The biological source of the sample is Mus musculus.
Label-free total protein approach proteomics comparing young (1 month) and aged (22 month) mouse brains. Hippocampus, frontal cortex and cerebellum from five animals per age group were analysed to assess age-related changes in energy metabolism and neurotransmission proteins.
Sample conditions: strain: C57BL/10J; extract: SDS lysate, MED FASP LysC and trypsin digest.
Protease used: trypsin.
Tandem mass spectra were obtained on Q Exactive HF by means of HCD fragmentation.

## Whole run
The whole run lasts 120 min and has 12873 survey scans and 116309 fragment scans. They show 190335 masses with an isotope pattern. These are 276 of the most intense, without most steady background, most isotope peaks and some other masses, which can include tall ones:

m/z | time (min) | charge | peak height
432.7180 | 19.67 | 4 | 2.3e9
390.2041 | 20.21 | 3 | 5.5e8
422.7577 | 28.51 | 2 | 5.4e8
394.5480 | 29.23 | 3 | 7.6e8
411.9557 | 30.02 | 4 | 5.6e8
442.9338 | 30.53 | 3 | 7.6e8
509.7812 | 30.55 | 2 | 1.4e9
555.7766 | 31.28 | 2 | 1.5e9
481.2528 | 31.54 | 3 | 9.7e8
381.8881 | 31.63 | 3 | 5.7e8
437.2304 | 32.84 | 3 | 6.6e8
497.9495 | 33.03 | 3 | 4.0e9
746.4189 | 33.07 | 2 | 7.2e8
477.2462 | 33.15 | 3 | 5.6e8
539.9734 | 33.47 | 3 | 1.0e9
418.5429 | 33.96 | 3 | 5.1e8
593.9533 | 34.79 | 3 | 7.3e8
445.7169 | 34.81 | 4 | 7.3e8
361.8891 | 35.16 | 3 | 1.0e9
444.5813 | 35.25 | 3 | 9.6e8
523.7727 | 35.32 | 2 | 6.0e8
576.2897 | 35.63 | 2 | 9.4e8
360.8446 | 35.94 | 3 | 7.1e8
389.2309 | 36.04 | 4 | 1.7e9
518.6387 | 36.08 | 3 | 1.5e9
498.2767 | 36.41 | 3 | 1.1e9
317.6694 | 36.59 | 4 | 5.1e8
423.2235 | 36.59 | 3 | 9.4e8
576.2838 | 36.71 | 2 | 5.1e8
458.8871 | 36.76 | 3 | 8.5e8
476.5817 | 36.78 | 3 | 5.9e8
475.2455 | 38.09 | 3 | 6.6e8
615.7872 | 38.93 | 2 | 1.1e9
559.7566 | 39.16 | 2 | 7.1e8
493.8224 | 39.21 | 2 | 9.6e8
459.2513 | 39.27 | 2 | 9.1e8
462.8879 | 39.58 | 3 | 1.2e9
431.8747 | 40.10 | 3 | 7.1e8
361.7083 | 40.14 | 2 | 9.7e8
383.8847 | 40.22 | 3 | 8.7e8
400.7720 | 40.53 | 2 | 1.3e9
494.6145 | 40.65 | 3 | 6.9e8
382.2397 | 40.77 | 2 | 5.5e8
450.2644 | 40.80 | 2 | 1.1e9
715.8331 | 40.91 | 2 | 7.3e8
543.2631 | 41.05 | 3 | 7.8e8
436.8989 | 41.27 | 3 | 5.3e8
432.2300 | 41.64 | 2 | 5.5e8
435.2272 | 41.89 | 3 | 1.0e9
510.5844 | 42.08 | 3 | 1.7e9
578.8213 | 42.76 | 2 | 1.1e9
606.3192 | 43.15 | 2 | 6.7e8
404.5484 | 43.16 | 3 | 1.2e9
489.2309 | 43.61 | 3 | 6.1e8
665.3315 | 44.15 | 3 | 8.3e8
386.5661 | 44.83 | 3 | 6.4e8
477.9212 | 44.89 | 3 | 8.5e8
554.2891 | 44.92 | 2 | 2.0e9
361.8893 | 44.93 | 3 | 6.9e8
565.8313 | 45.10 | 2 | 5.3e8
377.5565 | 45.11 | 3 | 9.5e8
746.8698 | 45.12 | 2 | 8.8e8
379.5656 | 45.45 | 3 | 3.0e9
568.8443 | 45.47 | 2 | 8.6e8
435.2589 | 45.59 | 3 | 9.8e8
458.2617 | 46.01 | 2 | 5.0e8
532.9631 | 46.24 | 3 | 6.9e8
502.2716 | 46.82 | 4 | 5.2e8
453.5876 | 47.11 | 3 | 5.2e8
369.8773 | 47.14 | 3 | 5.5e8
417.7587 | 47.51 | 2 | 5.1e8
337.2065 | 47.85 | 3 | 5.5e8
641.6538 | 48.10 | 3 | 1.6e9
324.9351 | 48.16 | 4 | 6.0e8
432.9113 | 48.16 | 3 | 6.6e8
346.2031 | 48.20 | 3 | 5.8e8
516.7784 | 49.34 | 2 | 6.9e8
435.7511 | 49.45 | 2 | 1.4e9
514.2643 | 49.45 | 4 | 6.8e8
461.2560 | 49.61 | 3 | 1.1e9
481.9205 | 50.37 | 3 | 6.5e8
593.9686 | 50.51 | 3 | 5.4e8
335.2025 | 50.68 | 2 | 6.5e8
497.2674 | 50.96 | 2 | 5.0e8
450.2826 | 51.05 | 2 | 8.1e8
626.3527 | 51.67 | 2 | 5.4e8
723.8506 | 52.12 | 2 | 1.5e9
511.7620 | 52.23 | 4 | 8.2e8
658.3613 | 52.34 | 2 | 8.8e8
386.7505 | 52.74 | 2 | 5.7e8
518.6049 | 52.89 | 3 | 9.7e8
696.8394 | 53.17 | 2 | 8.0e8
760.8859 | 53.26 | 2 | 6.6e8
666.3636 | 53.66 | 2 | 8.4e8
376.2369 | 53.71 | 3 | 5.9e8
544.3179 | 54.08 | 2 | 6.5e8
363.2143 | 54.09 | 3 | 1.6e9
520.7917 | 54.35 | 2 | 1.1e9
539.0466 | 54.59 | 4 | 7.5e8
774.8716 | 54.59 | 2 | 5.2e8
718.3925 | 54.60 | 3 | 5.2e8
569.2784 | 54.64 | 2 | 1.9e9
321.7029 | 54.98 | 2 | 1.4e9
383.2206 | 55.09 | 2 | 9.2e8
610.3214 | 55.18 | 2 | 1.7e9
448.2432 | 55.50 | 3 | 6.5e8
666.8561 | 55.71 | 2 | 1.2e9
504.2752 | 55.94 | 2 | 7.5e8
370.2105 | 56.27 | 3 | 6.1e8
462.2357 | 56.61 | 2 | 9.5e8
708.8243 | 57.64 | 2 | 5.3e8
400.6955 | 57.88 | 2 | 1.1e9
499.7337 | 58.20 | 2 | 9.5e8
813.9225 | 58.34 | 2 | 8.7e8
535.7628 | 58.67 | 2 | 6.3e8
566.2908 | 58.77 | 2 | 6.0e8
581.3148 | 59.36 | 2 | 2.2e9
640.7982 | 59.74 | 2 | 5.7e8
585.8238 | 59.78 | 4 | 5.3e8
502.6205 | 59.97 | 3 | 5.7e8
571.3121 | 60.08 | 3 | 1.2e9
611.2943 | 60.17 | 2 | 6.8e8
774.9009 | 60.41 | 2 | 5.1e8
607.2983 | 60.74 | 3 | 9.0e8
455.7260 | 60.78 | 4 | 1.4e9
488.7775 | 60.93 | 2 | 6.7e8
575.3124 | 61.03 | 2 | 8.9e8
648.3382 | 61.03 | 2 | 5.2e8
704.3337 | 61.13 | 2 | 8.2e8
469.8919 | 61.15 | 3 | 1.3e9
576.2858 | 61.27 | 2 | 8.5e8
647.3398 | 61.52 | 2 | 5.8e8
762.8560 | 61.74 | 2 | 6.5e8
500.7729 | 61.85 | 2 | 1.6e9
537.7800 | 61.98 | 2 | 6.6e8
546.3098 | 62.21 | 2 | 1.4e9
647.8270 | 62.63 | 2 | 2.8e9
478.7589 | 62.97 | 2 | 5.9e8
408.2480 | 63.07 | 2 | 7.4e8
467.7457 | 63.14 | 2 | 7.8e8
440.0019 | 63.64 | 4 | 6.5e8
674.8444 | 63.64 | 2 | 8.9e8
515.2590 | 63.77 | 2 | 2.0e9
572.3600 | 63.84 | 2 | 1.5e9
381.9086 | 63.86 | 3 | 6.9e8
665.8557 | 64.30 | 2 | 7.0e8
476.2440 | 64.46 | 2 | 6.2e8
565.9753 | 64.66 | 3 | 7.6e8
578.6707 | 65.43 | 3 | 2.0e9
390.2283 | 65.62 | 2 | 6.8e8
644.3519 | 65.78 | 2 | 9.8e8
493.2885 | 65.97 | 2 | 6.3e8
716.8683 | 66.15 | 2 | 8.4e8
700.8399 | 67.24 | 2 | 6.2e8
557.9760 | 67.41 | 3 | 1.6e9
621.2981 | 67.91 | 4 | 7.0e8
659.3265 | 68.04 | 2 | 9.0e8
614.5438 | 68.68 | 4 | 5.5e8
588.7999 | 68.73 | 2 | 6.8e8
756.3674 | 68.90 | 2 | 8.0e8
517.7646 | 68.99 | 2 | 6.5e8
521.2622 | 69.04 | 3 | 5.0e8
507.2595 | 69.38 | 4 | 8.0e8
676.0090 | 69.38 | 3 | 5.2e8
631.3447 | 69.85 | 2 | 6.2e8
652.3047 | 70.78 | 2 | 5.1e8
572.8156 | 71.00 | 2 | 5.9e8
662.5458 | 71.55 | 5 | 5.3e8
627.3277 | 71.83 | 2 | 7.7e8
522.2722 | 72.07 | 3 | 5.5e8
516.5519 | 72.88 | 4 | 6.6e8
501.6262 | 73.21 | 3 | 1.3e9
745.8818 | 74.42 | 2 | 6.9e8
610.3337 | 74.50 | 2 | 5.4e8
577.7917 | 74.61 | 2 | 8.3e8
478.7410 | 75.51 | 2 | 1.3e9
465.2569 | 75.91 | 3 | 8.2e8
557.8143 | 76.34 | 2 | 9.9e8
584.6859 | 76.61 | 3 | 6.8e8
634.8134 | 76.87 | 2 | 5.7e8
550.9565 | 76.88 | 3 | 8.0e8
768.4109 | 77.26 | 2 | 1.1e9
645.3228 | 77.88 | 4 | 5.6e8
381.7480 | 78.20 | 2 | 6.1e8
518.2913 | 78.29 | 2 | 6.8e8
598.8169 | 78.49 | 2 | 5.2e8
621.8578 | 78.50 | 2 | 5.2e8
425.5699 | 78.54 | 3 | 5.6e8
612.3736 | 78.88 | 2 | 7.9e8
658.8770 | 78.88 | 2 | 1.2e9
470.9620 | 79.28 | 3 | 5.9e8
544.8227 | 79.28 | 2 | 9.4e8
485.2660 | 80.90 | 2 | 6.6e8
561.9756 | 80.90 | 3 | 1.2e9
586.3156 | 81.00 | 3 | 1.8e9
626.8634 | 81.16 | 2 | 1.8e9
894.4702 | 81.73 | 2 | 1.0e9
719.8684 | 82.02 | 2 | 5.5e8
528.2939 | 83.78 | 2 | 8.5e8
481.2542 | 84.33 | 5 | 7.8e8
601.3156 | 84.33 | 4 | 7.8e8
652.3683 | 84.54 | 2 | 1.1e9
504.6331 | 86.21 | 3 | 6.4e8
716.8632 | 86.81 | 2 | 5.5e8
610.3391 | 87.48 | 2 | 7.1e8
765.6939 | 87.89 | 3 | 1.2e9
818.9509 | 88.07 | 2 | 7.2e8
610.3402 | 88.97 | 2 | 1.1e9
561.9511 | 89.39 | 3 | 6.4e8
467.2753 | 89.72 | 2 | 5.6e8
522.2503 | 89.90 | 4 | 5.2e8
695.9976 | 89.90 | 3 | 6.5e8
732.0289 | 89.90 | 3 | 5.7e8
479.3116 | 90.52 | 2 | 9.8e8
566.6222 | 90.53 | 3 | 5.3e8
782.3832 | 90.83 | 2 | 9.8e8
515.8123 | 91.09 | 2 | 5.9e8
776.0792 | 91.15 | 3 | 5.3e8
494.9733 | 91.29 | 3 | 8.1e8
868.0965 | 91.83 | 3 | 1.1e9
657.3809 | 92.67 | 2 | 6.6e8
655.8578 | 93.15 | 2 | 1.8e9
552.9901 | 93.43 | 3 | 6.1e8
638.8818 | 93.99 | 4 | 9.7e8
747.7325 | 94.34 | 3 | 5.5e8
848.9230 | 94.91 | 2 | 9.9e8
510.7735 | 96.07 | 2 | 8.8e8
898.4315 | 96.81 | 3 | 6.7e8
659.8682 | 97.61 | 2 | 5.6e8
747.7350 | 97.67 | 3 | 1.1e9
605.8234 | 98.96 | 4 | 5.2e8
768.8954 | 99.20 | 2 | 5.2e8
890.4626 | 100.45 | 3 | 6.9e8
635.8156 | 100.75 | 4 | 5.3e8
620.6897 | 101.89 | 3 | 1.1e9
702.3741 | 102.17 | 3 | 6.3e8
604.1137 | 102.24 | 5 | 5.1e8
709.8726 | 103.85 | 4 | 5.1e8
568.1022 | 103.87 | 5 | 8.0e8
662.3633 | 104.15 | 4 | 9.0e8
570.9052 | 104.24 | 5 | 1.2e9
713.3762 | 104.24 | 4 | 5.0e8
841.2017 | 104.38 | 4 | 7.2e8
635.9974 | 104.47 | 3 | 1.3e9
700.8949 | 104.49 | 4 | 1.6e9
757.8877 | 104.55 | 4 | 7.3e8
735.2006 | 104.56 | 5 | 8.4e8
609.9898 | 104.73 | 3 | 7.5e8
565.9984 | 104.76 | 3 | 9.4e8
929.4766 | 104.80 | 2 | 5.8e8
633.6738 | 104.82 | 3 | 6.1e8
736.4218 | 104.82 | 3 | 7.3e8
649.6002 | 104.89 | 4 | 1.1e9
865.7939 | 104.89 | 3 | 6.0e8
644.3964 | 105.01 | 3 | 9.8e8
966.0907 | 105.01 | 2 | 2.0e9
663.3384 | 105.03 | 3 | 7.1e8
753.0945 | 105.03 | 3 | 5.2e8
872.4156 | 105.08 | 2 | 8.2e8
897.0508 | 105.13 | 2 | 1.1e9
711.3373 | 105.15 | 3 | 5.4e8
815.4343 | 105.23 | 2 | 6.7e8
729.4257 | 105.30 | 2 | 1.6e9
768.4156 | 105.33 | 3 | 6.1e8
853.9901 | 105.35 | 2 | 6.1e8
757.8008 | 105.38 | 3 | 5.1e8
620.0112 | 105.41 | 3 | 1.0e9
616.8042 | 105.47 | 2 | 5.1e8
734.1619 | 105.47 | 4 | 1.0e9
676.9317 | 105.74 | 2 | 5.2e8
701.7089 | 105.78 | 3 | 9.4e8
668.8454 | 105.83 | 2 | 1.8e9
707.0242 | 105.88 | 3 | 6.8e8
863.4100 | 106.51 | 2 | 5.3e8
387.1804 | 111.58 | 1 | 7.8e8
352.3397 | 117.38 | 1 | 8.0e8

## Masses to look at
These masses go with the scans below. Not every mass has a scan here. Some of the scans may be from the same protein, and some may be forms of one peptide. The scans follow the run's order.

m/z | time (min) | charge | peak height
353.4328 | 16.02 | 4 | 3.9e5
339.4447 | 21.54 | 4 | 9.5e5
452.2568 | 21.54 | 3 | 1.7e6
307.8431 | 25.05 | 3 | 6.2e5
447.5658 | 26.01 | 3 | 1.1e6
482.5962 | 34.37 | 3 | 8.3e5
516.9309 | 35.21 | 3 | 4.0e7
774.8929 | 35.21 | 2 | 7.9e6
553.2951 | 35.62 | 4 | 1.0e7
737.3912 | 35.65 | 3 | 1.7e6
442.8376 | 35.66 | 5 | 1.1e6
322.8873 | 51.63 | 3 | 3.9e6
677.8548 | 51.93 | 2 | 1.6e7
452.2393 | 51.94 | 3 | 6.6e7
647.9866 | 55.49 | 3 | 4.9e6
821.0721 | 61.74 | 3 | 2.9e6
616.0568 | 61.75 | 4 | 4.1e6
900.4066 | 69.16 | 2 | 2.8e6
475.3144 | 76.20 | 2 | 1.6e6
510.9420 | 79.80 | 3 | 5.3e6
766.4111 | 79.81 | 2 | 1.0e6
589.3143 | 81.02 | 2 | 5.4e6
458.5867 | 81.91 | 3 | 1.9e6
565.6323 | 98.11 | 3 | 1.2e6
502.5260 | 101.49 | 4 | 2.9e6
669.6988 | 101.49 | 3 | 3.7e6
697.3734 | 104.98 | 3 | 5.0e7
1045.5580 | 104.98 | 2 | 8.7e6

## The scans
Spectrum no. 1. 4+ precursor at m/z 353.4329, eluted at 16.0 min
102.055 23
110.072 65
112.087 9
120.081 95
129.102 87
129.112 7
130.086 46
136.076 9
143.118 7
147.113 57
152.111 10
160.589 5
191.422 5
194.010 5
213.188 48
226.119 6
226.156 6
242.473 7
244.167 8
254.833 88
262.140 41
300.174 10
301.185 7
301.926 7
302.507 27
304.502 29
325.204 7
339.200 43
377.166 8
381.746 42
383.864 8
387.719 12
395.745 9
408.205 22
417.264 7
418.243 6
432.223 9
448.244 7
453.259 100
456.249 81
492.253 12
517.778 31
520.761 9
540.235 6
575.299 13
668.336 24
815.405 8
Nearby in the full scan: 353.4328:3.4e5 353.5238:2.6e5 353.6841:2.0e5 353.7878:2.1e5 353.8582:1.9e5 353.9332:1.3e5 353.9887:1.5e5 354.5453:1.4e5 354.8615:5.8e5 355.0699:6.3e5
Putative peptide: HRGRIGIDEDDK [high]
Explained peaks:
102.055: immonium E
110.072: immonium H
112.087: immonium R-NH3
129.102: y1-H2O
129.112: immonium R
130.086: y1-NH3
147.113: y1
262.140: y2
302.507: b8+++
339.200: b6++
377.166: y3
383.864: b10+++
395.745: b7++
453.259: b8++
517.778: b9++
575.299: b10++

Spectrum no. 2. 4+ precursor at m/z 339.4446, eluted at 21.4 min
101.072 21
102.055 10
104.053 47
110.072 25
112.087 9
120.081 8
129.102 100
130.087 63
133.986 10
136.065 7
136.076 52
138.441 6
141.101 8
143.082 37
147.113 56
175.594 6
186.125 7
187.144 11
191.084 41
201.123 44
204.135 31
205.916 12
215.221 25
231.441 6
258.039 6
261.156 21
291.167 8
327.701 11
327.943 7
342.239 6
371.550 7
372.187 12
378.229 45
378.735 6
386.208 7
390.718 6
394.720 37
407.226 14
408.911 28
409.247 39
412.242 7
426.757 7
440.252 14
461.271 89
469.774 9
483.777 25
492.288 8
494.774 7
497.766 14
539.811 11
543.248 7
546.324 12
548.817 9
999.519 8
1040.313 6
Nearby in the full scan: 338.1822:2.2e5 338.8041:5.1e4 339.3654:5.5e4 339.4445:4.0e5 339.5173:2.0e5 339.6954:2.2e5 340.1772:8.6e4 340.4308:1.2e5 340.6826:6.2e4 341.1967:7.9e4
Putative peptide: TIRIRDPNQGGK [high]
Explained peaks:
101.072: immonium Q
112.087: immonium R-NH3
129.102: y1-H2O
130.087: y1-NH3
147.113: y1
186.125: b3++
187.144: a2
204.135: y2
261.156: y3
372.187: y4-NH3
378.229: b6++
426.757: b7++
483.777: b8++

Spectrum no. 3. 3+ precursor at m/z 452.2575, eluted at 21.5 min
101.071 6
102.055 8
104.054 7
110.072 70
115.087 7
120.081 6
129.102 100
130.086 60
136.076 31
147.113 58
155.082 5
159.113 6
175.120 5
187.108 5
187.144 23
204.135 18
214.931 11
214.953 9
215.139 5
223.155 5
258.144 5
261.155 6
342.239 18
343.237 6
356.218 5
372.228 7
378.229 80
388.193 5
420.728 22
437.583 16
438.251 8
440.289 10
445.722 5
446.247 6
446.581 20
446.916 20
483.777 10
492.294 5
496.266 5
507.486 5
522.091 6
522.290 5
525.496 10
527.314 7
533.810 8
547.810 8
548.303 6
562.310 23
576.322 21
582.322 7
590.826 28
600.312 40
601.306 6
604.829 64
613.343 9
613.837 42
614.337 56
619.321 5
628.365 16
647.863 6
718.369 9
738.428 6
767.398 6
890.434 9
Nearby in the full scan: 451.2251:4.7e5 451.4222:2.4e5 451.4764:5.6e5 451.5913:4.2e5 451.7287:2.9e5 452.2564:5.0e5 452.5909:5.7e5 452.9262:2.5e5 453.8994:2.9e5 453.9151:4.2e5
The same neutral mass as scan 2, at another charge and at about the same time. Shared peaks include that scan's b6++, b8++, y1, y2 and y3.
Putative peptide: TIRIRDPNQGGK [high]
Explained peaks:
101.071: immonium Q
129.102: y1-H2O
130.086: y1-NH3
147.113: y1
187.108: y2-NH3
187.144: a2
204.135: y2
215.139: b2
261.155: y3
378.229: b6++
446.247: precursor-H2O+++
446.581: precursor-NH3+++
446.916: precursor-NH3+++ isotope
483.777: b8++
547.810: b9++
562.310: y10-NH3++
576.322: b10++
600.312: y6
604.829: b11++
738.428: b6-NH3

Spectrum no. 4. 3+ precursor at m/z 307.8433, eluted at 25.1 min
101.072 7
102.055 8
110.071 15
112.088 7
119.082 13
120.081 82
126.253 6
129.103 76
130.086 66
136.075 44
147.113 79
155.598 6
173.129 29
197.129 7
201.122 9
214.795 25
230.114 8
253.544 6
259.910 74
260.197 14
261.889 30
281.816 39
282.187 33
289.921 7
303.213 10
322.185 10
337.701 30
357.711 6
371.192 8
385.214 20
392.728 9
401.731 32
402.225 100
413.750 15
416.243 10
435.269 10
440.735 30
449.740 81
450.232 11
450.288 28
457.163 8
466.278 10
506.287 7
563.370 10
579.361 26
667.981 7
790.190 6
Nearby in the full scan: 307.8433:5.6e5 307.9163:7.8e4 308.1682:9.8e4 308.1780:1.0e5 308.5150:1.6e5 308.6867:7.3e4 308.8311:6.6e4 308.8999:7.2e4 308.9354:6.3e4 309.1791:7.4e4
Putative peptide: TQELFRK [fairly high]
Explained peaks:
101.072: immonium Q
102.055: immonium E
112.088: immonium R-NH3
120.081: immonium F
129.103: y1-H2O
130.086: y1-NH3
147.113: y1
230.114: b2
282.187: y4++
303.213: y2
337.701: y5-H2O++
371.192: QEL internal
401.731: y6-H2O++
402.225: y6-NH3++
450.288: y3
563.370: y4

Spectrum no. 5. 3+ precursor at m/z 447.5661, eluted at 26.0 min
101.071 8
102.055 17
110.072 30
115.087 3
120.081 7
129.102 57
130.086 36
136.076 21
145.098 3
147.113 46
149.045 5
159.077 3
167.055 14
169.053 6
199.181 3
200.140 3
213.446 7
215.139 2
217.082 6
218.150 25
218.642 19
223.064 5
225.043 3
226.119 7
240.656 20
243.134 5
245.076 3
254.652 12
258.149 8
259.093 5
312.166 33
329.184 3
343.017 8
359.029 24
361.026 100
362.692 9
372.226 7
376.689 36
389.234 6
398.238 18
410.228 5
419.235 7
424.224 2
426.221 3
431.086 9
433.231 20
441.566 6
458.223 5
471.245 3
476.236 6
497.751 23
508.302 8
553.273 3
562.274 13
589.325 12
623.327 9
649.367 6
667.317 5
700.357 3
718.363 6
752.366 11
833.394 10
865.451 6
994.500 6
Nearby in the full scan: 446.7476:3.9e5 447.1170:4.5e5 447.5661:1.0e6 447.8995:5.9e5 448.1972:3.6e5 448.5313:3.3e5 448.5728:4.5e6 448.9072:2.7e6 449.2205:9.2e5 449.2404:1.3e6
Putative peptide: TRLHDELEEAK [high]
Explained peaks:
102.055: immonium E
110.072: immonium H
129.102: y1-H2O
130.086: y1-NH3
147.113: y1
200.140: y2-H2O
215.139: EL-CO internal
217.082: DE-CO internal
218.150: y2
243.134: EL internal
245.076: DE internal
254.652: b4++
259.093: EE internal
312.166: b5++
329.184: y3-H2O
376.689: b6++
424.224: b7-H2O++
433.231: b7++
441.566: precursor-H2O+++
458.223: y4-H2O
476.236: y4
497.751: b8++
508.302: b4
553.273: b9-H2O++
562.274: b9++
589.325: y5
623.327: b5
700.357: y6-H2O
718.363: y6
752.366: b6
833.394: y7
865.451: b7
994.500: b8

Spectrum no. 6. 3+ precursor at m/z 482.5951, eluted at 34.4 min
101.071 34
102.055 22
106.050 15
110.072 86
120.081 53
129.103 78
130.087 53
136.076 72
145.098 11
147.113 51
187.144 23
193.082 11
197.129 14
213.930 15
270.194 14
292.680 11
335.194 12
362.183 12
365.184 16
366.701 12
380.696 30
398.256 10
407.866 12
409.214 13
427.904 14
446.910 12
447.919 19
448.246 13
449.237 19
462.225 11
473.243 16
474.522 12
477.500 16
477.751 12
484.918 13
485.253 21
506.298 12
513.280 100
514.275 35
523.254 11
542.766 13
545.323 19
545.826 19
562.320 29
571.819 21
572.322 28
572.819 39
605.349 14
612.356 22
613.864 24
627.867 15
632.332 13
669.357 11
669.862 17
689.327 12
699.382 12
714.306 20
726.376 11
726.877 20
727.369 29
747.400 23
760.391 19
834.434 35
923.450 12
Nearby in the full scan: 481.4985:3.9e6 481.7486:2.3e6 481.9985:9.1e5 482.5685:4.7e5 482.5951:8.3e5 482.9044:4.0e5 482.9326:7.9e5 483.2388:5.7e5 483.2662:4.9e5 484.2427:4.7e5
Putative peptide: RLQDVSGQLNSTK [high]
Explained peaks:
101.071: immonium Q
129.103: y1-H2O
130.087: y1-NH3
147.113: y1
270.194: b2
335.194: y3
398.256: b3
449.237: y4
513.280: b4
562.320: y5
612.356: b5
699.382: b6
747.400: y7
834.434: y8

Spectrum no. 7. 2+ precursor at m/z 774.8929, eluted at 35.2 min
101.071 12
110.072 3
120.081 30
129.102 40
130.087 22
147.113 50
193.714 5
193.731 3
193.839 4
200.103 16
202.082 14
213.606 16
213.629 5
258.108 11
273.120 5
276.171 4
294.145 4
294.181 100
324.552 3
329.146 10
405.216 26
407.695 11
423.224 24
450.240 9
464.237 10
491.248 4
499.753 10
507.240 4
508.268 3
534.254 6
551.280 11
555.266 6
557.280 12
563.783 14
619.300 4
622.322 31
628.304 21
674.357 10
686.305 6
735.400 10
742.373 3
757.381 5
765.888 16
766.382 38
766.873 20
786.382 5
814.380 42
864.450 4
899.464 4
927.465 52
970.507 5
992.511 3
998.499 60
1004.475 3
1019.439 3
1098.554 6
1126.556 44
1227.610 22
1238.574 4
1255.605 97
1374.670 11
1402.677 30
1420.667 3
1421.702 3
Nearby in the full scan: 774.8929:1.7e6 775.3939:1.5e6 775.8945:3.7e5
Putative peptide: SNAQRQEIAQEFK [high]
Explained peaks:
101.071: immonium Q
120.081: immonium F
129.102: y1-H2O
130.087: y1-NH3
147.113: y1
200.103: AQ internal
202.082: b2
258.108: QE internal
273.120: b3
276.171: y2-H2O
294.181: y2
329.146: AQE internal
405.216: y3-H2O
407.695: b7++
423.224: y3
464.237: b8++
491.248: b9-NH3++
499.753: b9++
534.254: y4-NH3
551.280: y4
555.266: b10-NH3++
557.280: b5
563.783: b10++
619.300: b11-H2O++
622.322: y5
628.304: b11++
674.357: y11++
735.400: y6
765.888: precursor-H2O++
766.382: precursor-NH3++
786.382: a7
814.380: b7
864.450: y7
899.464: a8
927.465: b8
970.507: a9
992.511: y8
998.499: b9
1126.556: b10
1227.610: a11
1238.574: b11-NH3
1255.605: b11
1374.670: a12
1402.677: b12

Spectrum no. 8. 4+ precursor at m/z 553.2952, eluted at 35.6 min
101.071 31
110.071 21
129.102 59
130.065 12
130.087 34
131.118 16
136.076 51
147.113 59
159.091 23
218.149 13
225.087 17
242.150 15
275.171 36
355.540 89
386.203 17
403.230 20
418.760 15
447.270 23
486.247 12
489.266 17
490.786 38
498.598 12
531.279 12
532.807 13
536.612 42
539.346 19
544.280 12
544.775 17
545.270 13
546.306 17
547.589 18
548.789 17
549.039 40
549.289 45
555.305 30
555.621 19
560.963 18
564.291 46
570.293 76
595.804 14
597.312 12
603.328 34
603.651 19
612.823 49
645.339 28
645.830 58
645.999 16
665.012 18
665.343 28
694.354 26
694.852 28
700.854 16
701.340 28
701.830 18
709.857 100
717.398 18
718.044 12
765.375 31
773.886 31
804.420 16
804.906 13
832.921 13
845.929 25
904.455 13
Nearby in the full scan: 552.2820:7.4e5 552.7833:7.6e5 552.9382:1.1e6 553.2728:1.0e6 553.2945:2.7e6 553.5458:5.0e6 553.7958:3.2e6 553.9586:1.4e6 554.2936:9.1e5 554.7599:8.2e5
Putative peptide: RRPGVQRVDEGGWNTVQGAK [fairly high]
Explained peaks:
101.071: immonium Q
129.102: y1-H2O
130.087: y1-NH3
147.113: y1
159.091: immonium W
218.149: y2
275.171: y3
355.540: b9+++
386.203: y4-NH3
403.230: y4
498.598: b13+++
532.807: b9++
536.612: b14+++
548.789: precursor-H2O++++
549.039: precursor-NH3++++
549.289: precursor-NH3++++ isotope
570.293: b15+++
645.339: b12-H2O++
645.830: b12-NH3++
645.999: b17+++
665.012: b18+++
665.343: b18+++ isotope
717.398: y7
804.420: b14++
845.929: b15-H2O++
904.455: b16++

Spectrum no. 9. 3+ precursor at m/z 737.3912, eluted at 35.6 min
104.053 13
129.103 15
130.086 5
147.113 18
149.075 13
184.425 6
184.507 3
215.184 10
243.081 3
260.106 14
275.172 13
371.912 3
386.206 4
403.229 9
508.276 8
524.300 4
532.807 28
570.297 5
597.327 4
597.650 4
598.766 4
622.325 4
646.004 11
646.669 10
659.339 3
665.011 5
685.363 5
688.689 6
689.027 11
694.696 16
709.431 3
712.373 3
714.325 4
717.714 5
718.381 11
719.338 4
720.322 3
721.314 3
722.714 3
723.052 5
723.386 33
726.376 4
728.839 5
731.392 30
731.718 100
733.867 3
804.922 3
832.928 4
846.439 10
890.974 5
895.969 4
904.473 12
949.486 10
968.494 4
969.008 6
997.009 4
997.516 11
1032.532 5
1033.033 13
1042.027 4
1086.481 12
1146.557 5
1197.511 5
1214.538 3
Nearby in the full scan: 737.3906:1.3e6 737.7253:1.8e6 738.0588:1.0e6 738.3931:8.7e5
Same neutral mass as scan 8, at another charge and at about the same time. Shared peaks include that scan's b9++, b16++, y1, y3 and y4.
Putative peptide: RRPGVQRVDEGGWNTVQGAK [fairly high]
Explained peaks:
129.103: y1-H2O
130.086: y1-NH3
147.113: y1
275.172: y3
386.206: y4-NH3
403.229: y4
524.300: b9-NH3++
532.807: b9++
597.327: b10++
731.392: precursor-H2O+++
731.718: precursor-NH3+++
895.969: b16-NH3++
904.473: b16++
949.486: y18++
968.494: b17++
997.009: b18++
1032.532: b19++
1146.557: y11

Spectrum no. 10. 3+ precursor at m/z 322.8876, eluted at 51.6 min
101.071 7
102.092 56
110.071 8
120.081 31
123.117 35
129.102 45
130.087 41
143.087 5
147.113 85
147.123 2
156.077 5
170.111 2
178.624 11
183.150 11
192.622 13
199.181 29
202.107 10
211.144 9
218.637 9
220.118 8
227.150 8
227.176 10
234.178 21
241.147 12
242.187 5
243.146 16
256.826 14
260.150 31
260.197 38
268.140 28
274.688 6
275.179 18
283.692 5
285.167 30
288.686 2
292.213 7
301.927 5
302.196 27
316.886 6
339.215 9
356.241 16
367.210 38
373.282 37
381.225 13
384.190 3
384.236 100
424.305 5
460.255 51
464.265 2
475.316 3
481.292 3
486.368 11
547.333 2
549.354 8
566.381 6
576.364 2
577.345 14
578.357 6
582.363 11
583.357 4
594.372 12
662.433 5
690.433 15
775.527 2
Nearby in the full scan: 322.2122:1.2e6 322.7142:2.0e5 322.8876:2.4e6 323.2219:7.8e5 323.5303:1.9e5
Putative peptide: QRVPILLK [high]
Explained peaks:
101.071: a1
129.102: y1-H2O
130.087: y1-NH3
143.087: b2++
147.113: y1
183.150: PI-CO internal
192.622: b3++
199.181: IL-CO internal
211.144: PI internal
227.176: IL internal
241.147: b4++
242.187: y2-H2O
260.197: y2
268.140: b2-NH3
285.167: b2
288.686: b5-H2O++
292.213: y5++
316.886: precursor-H2O+++
356.241: a3
367.210: b3-NH3
373.282: y3
384.236: b3
464.265: b4-NH3
481.292: b4
486.368: y4
566.381: a5
576.364: b5-H2O
577.345: b5-NH3
594.372: b5
690.433: b6-NH3

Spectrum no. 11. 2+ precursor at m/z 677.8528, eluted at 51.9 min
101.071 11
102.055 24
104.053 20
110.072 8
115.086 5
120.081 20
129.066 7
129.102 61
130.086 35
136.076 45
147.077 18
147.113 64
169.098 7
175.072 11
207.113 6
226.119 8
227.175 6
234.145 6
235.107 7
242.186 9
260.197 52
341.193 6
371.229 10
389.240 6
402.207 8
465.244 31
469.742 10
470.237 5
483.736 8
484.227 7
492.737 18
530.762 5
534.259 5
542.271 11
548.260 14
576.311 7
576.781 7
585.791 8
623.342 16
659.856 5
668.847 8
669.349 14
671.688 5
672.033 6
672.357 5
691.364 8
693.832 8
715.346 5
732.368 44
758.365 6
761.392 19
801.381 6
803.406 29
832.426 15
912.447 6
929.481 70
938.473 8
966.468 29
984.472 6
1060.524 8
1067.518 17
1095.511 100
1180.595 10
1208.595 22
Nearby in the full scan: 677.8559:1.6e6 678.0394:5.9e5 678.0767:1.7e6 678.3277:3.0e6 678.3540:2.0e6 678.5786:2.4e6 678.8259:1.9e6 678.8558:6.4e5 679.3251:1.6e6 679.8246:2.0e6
Putative peptide: PSRLYDAYELK [high]
Explained peaks:
102.055: immonium E
129.102: y1-H2O
130.086: y1-NH3
136.076: immonium Y
147.113: y1
207.113: AY-CO internal
235.107: AY internal
242.186: y2-H2O
260.197: y2
341.193: b3
371.229: y3-H2O
389.240: y3
402.207: b7++
483.736: b8++
548.260: b9++
623.342: y5
668.847: precursor-H2O++
715.346: b6-NH3
732.368: b6
803.406: b7
938.473: a8
966.468: b8
1067.518: a9
1095.511: b9
1180.595: a10
1208.595: b10

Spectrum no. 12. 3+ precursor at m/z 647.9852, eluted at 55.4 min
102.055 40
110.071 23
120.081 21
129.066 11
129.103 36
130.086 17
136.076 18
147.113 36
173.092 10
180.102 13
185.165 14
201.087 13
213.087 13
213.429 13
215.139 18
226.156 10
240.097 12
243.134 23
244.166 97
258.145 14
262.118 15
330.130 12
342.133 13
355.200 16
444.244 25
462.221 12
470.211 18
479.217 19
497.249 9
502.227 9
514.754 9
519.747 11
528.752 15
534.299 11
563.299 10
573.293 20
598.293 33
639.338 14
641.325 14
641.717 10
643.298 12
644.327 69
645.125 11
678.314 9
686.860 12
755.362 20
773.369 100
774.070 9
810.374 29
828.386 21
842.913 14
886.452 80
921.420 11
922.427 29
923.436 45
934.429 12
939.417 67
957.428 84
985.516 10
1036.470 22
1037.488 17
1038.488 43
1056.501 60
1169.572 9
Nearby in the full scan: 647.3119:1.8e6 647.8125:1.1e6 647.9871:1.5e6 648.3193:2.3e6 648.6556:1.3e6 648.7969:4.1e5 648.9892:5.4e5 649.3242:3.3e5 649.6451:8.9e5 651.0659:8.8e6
Putative peptide: EQTRTPDEVLEAEAEPK [high]
Explained peaks:
102.055: a1
129.103: y1-H2O
130.086: y1-NH3
147.113: y1
173.092: EA-CO internal
201.087: EA internal
213.087: PD internal
215.139: LE-CO internal
226.156: y2-H2O
240.097: b2-H2O
243.134: LE internal
244.166: y2
330.130: EAE internal
342.133: b3-NH3
355.200: y3-H2O
444.244: y4
470.211: b8-H2O++
479.217: b8++
497.249: b4-H2O
519.747: b9-H2O++
528.752: b9++
573.293: y5
598.293: b5-H2O
644.327: y6
755.362: y7-H2O
773.369: y7
810.374: b7-H2O
828.386: b7
886.452: y8
939.417: b8-H2O
957.428: b8
985.516: y9
1038.488: b9-H2O
1056.501: b9
1169.572: b10

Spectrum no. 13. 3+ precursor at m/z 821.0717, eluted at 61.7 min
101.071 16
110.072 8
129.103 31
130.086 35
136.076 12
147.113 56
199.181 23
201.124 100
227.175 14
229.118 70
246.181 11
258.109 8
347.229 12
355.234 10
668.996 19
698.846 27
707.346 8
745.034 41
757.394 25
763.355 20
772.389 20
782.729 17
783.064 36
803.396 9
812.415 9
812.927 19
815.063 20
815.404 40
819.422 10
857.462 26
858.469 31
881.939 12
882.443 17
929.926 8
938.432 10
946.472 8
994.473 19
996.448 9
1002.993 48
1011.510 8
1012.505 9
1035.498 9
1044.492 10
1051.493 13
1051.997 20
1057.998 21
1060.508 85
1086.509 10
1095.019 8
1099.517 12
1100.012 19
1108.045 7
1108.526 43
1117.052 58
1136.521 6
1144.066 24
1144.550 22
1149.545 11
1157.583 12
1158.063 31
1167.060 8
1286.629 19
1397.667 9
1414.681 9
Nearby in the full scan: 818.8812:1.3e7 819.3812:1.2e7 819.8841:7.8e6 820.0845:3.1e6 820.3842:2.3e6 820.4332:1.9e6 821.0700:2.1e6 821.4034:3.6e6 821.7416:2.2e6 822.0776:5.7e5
Putative peptide: DLLDNQSQEEQRREMLETVK [fairly high]
Explained peaks:
101.071: immonium Q
129.103: y1-H2O
130.086: y1-NH3
147.113: y1
199.181: LL-CO internal
201.124: a2
227.175: LL internal
229.118: b2
246.181: y2
258.109: QE internal
347.229: y3
745.034: y18+++
782.729: y19+++
783.064: y19+++ isotope
815.063: precursor-H2O+++
815.404: precursor-NH3+++
881.939: y14++
882.443: y14++ isotope
994.473: y16-NH3++
1002.993: y16++
1051.493: y17-H2O++
1051.997: y17-NH3++
1057.998: b17++
1060.508: y17++
1099.517: b18-H2O++
1100.012: b18-NH3++
1108.045: y18-H2O++
1108.526: b18++
1117.052: y18++
1149.545: b19-NH3++
1158.063: b19++

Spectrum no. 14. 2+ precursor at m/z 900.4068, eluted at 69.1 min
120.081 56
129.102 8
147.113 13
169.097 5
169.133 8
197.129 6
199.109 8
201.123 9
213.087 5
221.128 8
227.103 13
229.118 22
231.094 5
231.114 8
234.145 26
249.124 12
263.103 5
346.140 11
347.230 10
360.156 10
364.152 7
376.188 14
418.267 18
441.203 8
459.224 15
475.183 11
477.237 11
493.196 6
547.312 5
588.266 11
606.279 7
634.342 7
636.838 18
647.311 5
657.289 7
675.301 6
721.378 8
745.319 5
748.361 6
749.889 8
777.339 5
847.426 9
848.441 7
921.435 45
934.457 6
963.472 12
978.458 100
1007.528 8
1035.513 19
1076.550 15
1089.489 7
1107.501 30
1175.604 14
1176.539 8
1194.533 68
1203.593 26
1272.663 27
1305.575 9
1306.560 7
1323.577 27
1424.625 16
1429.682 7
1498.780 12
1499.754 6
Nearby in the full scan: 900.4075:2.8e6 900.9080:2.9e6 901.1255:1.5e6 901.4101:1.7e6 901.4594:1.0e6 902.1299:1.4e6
Putative peptide: LDFTESEGPCSSEALSK [high]
Explained peaks:
120.081: immonium F
129.102: y1-H2O
147.113: y1
201.123: a2
221.128: FT-CO internal
229.118: b2
231.114: FT-H2O internal
234.145: y2
249.124: FT internal
263.103: DF internal
346.140: DFT-H2O internal
347.230: y3
364.152: DFT internal
376.188: b3
418.267: y4
459.224: b4-H2O
477.237: b4
493.196: DFTE internal
547.312: y5
588.266: b5-H2O
606.279: b5
634.342: y6
675.301: b6-H2O
721.378: y7
777.339: y15-H2O++
921.435: y9
978.458: y10
1089.489: y11-H2O
1107.501: y11
1194.533: y12
1305.575: y13-H2O
1306.560: y13-NH3
1323.577: y13
1424.625: y14
Likely also present: RSSTSQTVSTPAPEPVIDSTEAIEAK/3 at m/z 901.12, with b6 647.311, b7 748.361, b8 847.426, y8 848.441, b9 934.457, b10 1035.513, y10 1076.550, b12 1203.593, y12 1272.663

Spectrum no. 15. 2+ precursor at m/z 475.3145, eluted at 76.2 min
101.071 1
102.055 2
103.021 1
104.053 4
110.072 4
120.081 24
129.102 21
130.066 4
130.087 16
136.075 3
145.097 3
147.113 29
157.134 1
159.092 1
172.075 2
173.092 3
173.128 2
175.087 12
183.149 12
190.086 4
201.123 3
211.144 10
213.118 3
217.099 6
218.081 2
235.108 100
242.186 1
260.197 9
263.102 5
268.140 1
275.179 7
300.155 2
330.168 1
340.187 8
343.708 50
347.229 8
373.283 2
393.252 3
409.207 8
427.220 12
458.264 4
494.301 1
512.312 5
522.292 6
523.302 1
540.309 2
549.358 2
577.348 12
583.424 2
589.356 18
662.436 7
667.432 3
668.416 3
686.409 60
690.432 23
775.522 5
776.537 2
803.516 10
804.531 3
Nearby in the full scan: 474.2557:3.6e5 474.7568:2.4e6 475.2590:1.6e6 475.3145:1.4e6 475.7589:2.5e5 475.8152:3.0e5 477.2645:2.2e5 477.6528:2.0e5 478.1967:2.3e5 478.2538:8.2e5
Against scan 10, this peptide measures about 17.03 Da lighter. The peaks in common include scan 10's y1, y2 and y3. Moved by the same mass: scan 10's b2 to 268.140, b5 to 577.348.
Putative peptide: (pyro)-QRVPILLK [high]
Explained peaks:
101.071: immonium Q
129.102: y1-H2O
130.087: y1-NH3
147.113: y1
242.186: y2-H2O
260.197: y2
268.140: b2
373.283: y3
393.252: b7-H2O++
577.348: b5
583.424: y5
662.436: a6
690.432: b6
775.522: a7
803.516: b7

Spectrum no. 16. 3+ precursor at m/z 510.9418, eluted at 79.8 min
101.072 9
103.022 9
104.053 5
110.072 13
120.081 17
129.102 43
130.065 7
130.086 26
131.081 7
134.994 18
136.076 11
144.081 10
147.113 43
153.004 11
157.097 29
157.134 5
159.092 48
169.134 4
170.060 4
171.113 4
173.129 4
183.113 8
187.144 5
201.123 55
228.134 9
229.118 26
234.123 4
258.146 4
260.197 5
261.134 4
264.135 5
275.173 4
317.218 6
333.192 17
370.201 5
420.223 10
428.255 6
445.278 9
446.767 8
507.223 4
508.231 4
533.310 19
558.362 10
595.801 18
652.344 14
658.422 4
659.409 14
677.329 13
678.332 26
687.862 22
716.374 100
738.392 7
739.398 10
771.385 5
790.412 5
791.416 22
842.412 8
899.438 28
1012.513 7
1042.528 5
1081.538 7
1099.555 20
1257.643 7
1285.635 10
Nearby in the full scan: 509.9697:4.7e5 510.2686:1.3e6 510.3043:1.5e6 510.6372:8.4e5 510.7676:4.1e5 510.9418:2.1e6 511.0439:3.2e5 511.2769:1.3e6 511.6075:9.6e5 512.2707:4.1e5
Putative peptide: VGALWREADLSWK [high]
Explained peaks:
129.102: a2
130.086: y1-NH3
147.113: y1
157.097: b2
159.092: immonium W
173.129: LS-CO internal
183.113: LS-H2O internal
201.123: LS internal
228.134: b3
229.118: DL internal
333.192: y2
420.223: y3
533.310: y4
595.801: y9++
652.344: y10++
687.862: y11++
716.374: y12++

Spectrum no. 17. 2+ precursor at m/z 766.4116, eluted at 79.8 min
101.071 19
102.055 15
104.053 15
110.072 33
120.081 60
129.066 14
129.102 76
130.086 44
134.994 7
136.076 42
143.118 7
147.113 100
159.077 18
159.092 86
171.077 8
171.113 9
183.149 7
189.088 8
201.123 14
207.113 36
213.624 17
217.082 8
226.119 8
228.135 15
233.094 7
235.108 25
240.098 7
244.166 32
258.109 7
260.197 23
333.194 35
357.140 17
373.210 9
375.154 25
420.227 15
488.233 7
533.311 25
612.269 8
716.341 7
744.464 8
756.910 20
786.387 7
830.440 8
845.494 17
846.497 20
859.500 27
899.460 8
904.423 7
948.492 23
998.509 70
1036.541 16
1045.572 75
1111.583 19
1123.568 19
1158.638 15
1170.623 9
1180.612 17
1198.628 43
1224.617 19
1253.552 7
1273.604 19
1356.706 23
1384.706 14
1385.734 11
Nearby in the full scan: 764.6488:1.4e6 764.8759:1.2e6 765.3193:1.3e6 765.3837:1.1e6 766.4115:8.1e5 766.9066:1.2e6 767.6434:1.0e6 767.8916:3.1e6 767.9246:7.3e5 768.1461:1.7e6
Putative peptide: VGALWREADLSWK as its M+1 isotope [medium]
Explained peaks:
101.071: GA-CO internal
102.055: immonium E
129.066: GA internal
129.102: a2
130.086: y1-NH3
147.113: y1
159.092: immonium W
201.123: LS internal
228.135: b3
333.194: y2
420.227: y3
533.311: y4
756.910: precursor-H2O++
998.509: b9
1111.583: b10
1170.623: a11
1180.612: b11-H2O
1198.628: b11
1356.706: y11-H2O
1384.706: b12

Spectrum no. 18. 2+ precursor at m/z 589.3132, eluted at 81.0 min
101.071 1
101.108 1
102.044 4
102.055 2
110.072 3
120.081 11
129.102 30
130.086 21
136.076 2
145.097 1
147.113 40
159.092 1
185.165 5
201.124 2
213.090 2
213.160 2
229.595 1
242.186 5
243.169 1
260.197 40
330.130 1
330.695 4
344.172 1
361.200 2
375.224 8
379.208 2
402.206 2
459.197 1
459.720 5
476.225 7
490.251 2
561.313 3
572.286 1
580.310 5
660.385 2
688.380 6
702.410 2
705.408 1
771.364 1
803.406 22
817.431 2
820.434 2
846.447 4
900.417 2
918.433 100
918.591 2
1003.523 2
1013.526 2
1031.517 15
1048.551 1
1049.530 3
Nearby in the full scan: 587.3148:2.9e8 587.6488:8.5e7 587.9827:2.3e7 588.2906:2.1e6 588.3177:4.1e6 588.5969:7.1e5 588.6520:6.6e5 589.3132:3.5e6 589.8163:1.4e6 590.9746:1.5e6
Putative peptide: FGRDLVDDLK [high]
Explained peaks:
101.108: immonium K
120.081: immonium F
129.102: y1-H2O
130.086: y1-NH3
147.113: y1
185.165: LV-CO internal
213.160: LV internal
242.186: y2-H2O
243.169: y2-NH3
260.197: y2
330.130: VDD internal
344.172: b3-NH3
361.200: b3
375.224: y3
402.206: b7++
459.197: b4-NH3
459.720: b8++
476.225: b4
490.251: y4
572.286: b5-NH3
580.310: precursor-H2O++
660.385: a6
688.380: b6
702.410: y6
803.406: b7
817.431: y7
900.417: b8-H2O
918.433: b8
1003.523: a9
1013.526: y9-NH3
1031.517: b9

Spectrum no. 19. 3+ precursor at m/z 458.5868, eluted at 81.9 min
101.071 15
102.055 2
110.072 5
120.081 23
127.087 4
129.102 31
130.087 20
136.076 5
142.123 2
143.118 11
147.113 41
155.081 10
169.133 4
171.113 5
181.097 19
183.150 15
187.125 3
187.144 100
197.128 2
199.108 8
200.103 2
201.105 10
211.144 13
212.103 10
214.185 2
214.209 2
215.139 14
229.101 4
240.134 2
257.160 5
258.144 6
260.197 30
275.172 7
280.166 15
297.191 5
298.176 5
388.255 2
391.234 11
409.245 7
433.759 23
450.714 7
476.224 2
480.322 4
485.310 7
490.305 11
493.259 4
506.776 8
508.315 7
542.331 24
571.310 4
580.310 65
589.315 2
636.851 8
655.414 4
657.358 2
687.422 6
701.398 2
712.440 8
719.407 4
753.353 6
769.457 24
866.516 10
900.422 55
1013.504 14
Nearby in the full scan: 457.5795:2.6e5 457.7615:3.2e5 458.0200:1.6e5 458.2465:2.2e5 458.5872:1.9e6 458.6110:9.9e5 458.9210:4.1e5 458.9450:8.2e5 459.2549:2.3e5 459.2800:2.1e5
Putative peptide: TLFGRDLVD(-h2o)DLK [very low] / TLFGRDLVDD(-h2o)LK [very low] / TLFGRD(-h2o)LVDDLK [very low]
Explained peaks for the leading candidate:
120.081: immonium F
129.102: y1-H2O
130.087: y1-NH3
147.113: y1
187.144: a2
197.128: b2-H2O
215.139: b2
260.197: y2
476.224: FGRD internal
506.776: y9++
571.310: y5
580.310: y10++
636.851: y11++

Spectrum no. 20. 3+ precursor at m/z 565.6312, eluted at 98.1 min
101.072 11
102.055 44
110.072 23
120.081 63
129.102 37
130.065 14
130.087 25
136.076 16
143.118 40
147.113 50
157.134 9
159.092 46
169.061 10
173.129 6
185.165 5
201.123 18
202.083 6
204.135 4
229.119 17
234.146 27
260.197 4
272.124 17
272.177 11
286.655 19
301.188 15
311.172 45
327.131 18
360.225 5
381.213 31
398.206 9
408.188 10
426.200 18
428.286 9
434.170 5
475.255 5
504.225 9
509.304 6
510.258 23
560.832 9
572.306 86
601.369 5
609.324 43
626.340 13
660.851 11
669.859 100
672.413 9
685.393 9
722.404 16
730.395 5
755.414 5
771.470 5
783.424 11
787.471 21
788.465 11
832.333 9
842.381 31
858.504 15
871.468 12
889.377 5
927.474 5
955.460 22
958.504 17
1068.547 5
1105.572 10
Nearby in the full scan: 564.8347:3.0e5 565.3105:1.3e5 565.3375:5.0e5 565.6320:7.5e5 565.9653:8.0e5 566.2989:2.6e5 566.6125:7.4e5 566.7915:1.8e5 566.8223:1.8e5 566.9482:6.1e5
Putative peptide: EGGISMRELIVEFSK [high]
Explained peaks:
102.055: a1
120.081: immonium F
129.102: y1-H2O
130.087: y1-NH3
147.113: y1
169.061: b2-H2O
173.129: IS-CO internal
201.123: IS internal
229.119: VE internal
234.146: y2
381.213: y3
426.200: b5-H2O
504.225: SMRE internal
510.258: y4
609.324: y5
626.340: y10++
660.851: y11-H2O++
669.859: y11++
722.404: y6
783.424: y14++
842.381: b8-H2O
955.460: b9-H2O
1068.547: b10-H2O

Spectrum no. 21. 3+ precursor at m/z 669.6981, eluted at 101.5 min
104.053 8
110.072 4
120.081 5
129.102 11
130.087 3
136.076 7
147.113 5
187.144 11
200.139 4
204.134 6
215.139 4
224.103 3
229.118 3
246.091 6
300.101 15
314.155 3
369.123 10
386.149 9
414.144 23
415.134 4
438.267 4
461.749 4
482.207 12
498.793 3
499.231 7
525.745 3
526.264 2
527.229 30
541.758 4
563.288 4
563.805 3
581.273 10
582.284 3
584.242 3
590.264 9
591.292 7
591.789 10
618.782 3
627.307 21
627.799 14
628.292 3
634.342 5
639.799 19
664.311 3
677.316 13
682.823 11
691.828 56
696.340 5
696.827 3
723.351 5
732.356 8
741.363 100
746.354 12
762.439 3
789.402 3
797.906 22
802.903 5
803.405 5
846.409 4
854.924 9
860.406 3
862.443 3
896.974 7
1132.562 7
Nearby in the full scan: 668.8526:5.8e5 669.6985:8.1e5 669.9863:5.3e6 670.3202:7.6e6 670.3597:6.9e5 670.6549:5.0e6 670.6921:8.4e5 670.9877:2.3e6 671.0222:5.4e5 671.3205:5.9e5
Putative peptide: TLFGRDLVDDLKSELTGK [fairly high]
Explained peaks:
120.081: immonium F
129.102: y1-H2O
130.087: y1-NH3
147.113: y1
187.144: a2
204.134: y2
215.139: b2
438.267: y8++
634.342: y6
762.439: y7
896.974: y16++
1132.562: b10

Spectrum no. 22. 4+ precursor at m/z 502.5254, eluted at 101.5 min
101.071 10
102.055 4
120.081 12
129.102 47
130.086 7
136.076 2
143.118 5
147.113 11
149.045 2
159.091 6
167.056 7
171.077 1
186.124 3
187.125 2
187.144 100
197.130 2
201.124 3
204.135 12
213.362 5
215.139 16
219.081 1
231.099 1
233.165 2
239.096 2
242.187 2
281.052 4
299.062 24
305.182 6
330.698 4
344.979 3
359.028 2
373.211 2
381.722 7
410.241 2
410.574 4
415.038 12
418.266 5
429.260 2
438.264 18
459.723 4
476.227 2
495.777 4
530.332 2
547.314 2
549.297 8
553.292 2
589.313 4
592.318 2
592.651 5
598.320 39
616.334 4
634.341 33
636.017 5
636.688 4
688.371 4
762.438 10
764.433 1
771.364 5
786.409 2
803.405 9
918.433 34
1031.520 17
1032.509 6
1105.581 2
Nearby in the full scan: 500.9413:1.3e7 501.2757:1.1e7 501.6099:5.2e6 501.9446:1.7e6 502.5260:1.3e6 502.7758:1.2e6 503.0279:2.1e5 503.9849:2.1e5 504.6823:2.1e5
Same neutral mass as scan 21, in a different charge state and at about the same time. The peaks in common include that scan's b2, y1, y2, y6, y7 and y8++.
Putative peptide: TLFGRDLVDDLKSELTGK [high]
Explained peaks:
102.055: immonium E
120.081: immonium F
129.102: y1-H2O
130.086: y1-NH3
147.113: y1
186.124: y2-H2O
187.144: a2
197.130: b2-H2O
201.124: y4-NH3++
204.135: y2
215.139: b2
242.187: LK internal
305.182: y3
373.211: y7-NH3++
381.722: y7++
418.266: y4
429.260: y8-H2O++
438.264: y8++
476.227: FGRD internal
495.777: y9++
547.314: y5
549.297: y15+++
553.292: y10++
598.320: y16+++
616.334: y6-H2O
634.341: y6
636.017: y17+++
762.438: y7
786.409: b7-NH3
1105.581: y10

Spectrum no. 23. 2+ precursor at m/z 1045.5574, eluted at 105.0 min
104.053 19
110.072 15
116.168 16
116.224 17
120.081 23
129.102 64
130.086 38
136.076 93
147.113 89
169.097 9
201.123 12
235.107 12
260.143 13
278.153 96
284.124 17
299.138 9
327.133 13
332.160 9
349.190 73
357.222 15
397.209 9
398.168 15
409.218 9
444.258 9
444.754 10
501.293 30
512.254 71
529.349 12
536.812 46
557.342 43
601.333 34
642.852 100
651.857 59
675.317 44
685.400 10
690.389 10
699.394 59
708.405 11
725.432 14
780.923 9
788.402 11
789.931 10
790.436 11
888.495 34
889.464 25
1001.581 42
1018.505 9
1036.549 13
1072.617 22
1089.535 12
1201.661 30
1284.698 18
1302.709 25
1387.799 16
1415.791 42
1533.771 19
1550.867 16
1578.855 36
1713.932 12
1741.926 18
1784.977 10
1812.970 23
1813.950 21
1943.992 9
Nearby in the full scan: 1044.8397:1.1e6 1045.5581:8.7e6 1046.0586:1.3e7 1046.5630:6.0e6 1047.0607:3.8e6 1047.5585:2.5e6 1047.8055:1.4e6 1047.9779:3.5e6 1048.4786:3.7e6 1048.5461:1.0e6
Putative peptide: SIRSIPAYLAETLYYAMK [high]
Explained peaks:
104.053: immonium M
129.102: y1-H2O
130.086: y1-NH3
136.076: immonium Y
147.113: y1
169.097: PA internal
201.123: b2
235.107: AY internal
260.143: y2-H2O
278.153: y2
299.138: YY-CO internal
327.133: YY internal
332.160: PAY internal
349.190: y3
357.222: b3
444.258: b4
501.293: b9++
512.254: y4
529.349: a5
536.812: b10++
557.342: b5
601.333: b11++
642.852: b12-H2O++
651.857: b12++
675.317: y5
699.394: b13-H2O++
708.405: b13++
725.432: b7
780.923: b14-H2O++
788.402: y6
789.931: b14++
790.436: b14++ isotope
888.495: b8
1001.581: b9
1036.549: precursor-H2O++
1072.617: b10
1089.535: y9
1201.661: b11
1284.698: b12-H2O
1302.709: b12
1387.799: a13
1415.791: b13
1533.771: y13
1550.867: a14
1578.855: b14
1713.932: a15
1741.926: b15
1812.970: b16
1943.992: b17

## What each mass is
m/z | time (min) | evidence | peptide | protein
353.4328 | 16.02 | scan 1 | HRGRIGIDEDDK | Brd2
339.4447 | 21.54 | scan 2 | TIRIRDPNQGGK | Eif4g3 (or a close relative)
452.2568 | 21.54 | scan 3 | TIRIRDPNQGGK | Eif4g3 (or a close relative)
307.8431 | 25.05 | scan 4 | TQELFRK | Eif4g3
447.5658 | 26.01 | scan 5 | TRLHDELEEAK | Eif4g3
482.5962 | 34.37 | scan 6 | RLQDVSGQLNSTK | Brd2
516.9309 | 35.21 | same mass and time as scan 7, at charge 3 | SNAQRQEIAQEFK | Anxa5
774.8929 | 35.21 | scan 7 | SNAQRQEIAQEFK | Anxa5
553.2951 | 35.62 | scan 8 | RRPGVQRVDEGGWNTVQGAK | Eif4g3
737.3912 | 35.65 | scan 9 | RRPGVQRVDEGGWNTVQGAK | Eif4g3
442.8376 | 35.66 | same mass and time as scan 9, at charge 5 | RRPGVQRVDEGGWNTVQGAK | Eif4g3
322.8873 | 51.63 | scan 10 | QRVPILLK | Eif4g3
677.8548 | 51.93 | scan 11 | PSRLYDAYELK | Anxa5
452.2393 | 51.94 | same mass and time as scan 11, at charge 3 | PSRLYDAYELK | Anxa5
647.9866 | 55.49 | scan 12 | EQTRTPDEVLEAEAEPK | Eif4g3
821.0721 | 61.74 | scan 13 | DLLDNQSQEEQRREMLETVK | Eif4g3
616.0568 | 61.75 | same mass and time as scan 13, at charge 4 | DLLDNQSQEEQRREMLETVK | Eif4g3
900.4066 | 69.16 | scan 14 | LDFTESEGPCSSEALSK | Eif4g3
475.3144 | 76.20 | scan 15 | (pyro)-QRVPILLK | Eif4g3
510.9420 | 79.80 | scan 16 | VGALWREADLSWK | Eif4g3
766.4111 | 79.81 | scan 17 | VGALWREADLSWK as its M+1 isotope (uncertain) | Eif4g3, if the peptide is right
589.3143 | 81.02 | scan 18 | FGRDLVDDLK | Anxa5
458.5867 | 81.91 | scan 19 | TLFGRDLVD(-h2o)DLK (site uncertain) | Anxa5
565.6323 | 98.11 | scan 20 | EGGISMRELIVEFSK | Eif4g3
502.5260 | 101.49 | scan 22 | TLFGRDLVDDLKSELTGK | Anxa5
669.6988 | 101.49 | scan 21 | TLFGRDLVDDLKSELTGK | Anxa5
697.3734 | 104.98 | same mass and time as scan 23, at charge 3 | SIRSIPAYLAETLYYAMK | Anxa5
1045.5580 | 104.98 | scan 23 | SIRSIPAYLAETLYYAMK | Anxa5

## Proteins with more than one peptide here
- Scans 1 and 6: 2 peptides of Bromodomain-containing protein 2 (Brd2, Q7JJ13). These scans cover residues 561-572 and 737-749 of its 798 residues.
- Scans 2, 3, 4, 5, 8, 9, 10, 12, 13, 14, 15, 16 and 20: 10 peptides of Eukaryotic translation initiation factor 4 gamma 3 (Eif4g3, Q80XI3). These scans cover residues 141-152, 509-525, 746-752, 867-877, 1018-1037, 1153-1172, 1324-1338, 1366-1378, 1396-1412 and 1485-1492 of its 1579 residues. 1 of the peptides could also come from a close relative. Scan 17 may belong here too.
- Scans 7, 11, 18, 19, 21, 22 and 23: 6 peptides of Annexin A5 (Anxa5, P48036). These scans cover residues 44-74, 85-95 and 241-258 of its 319 residues.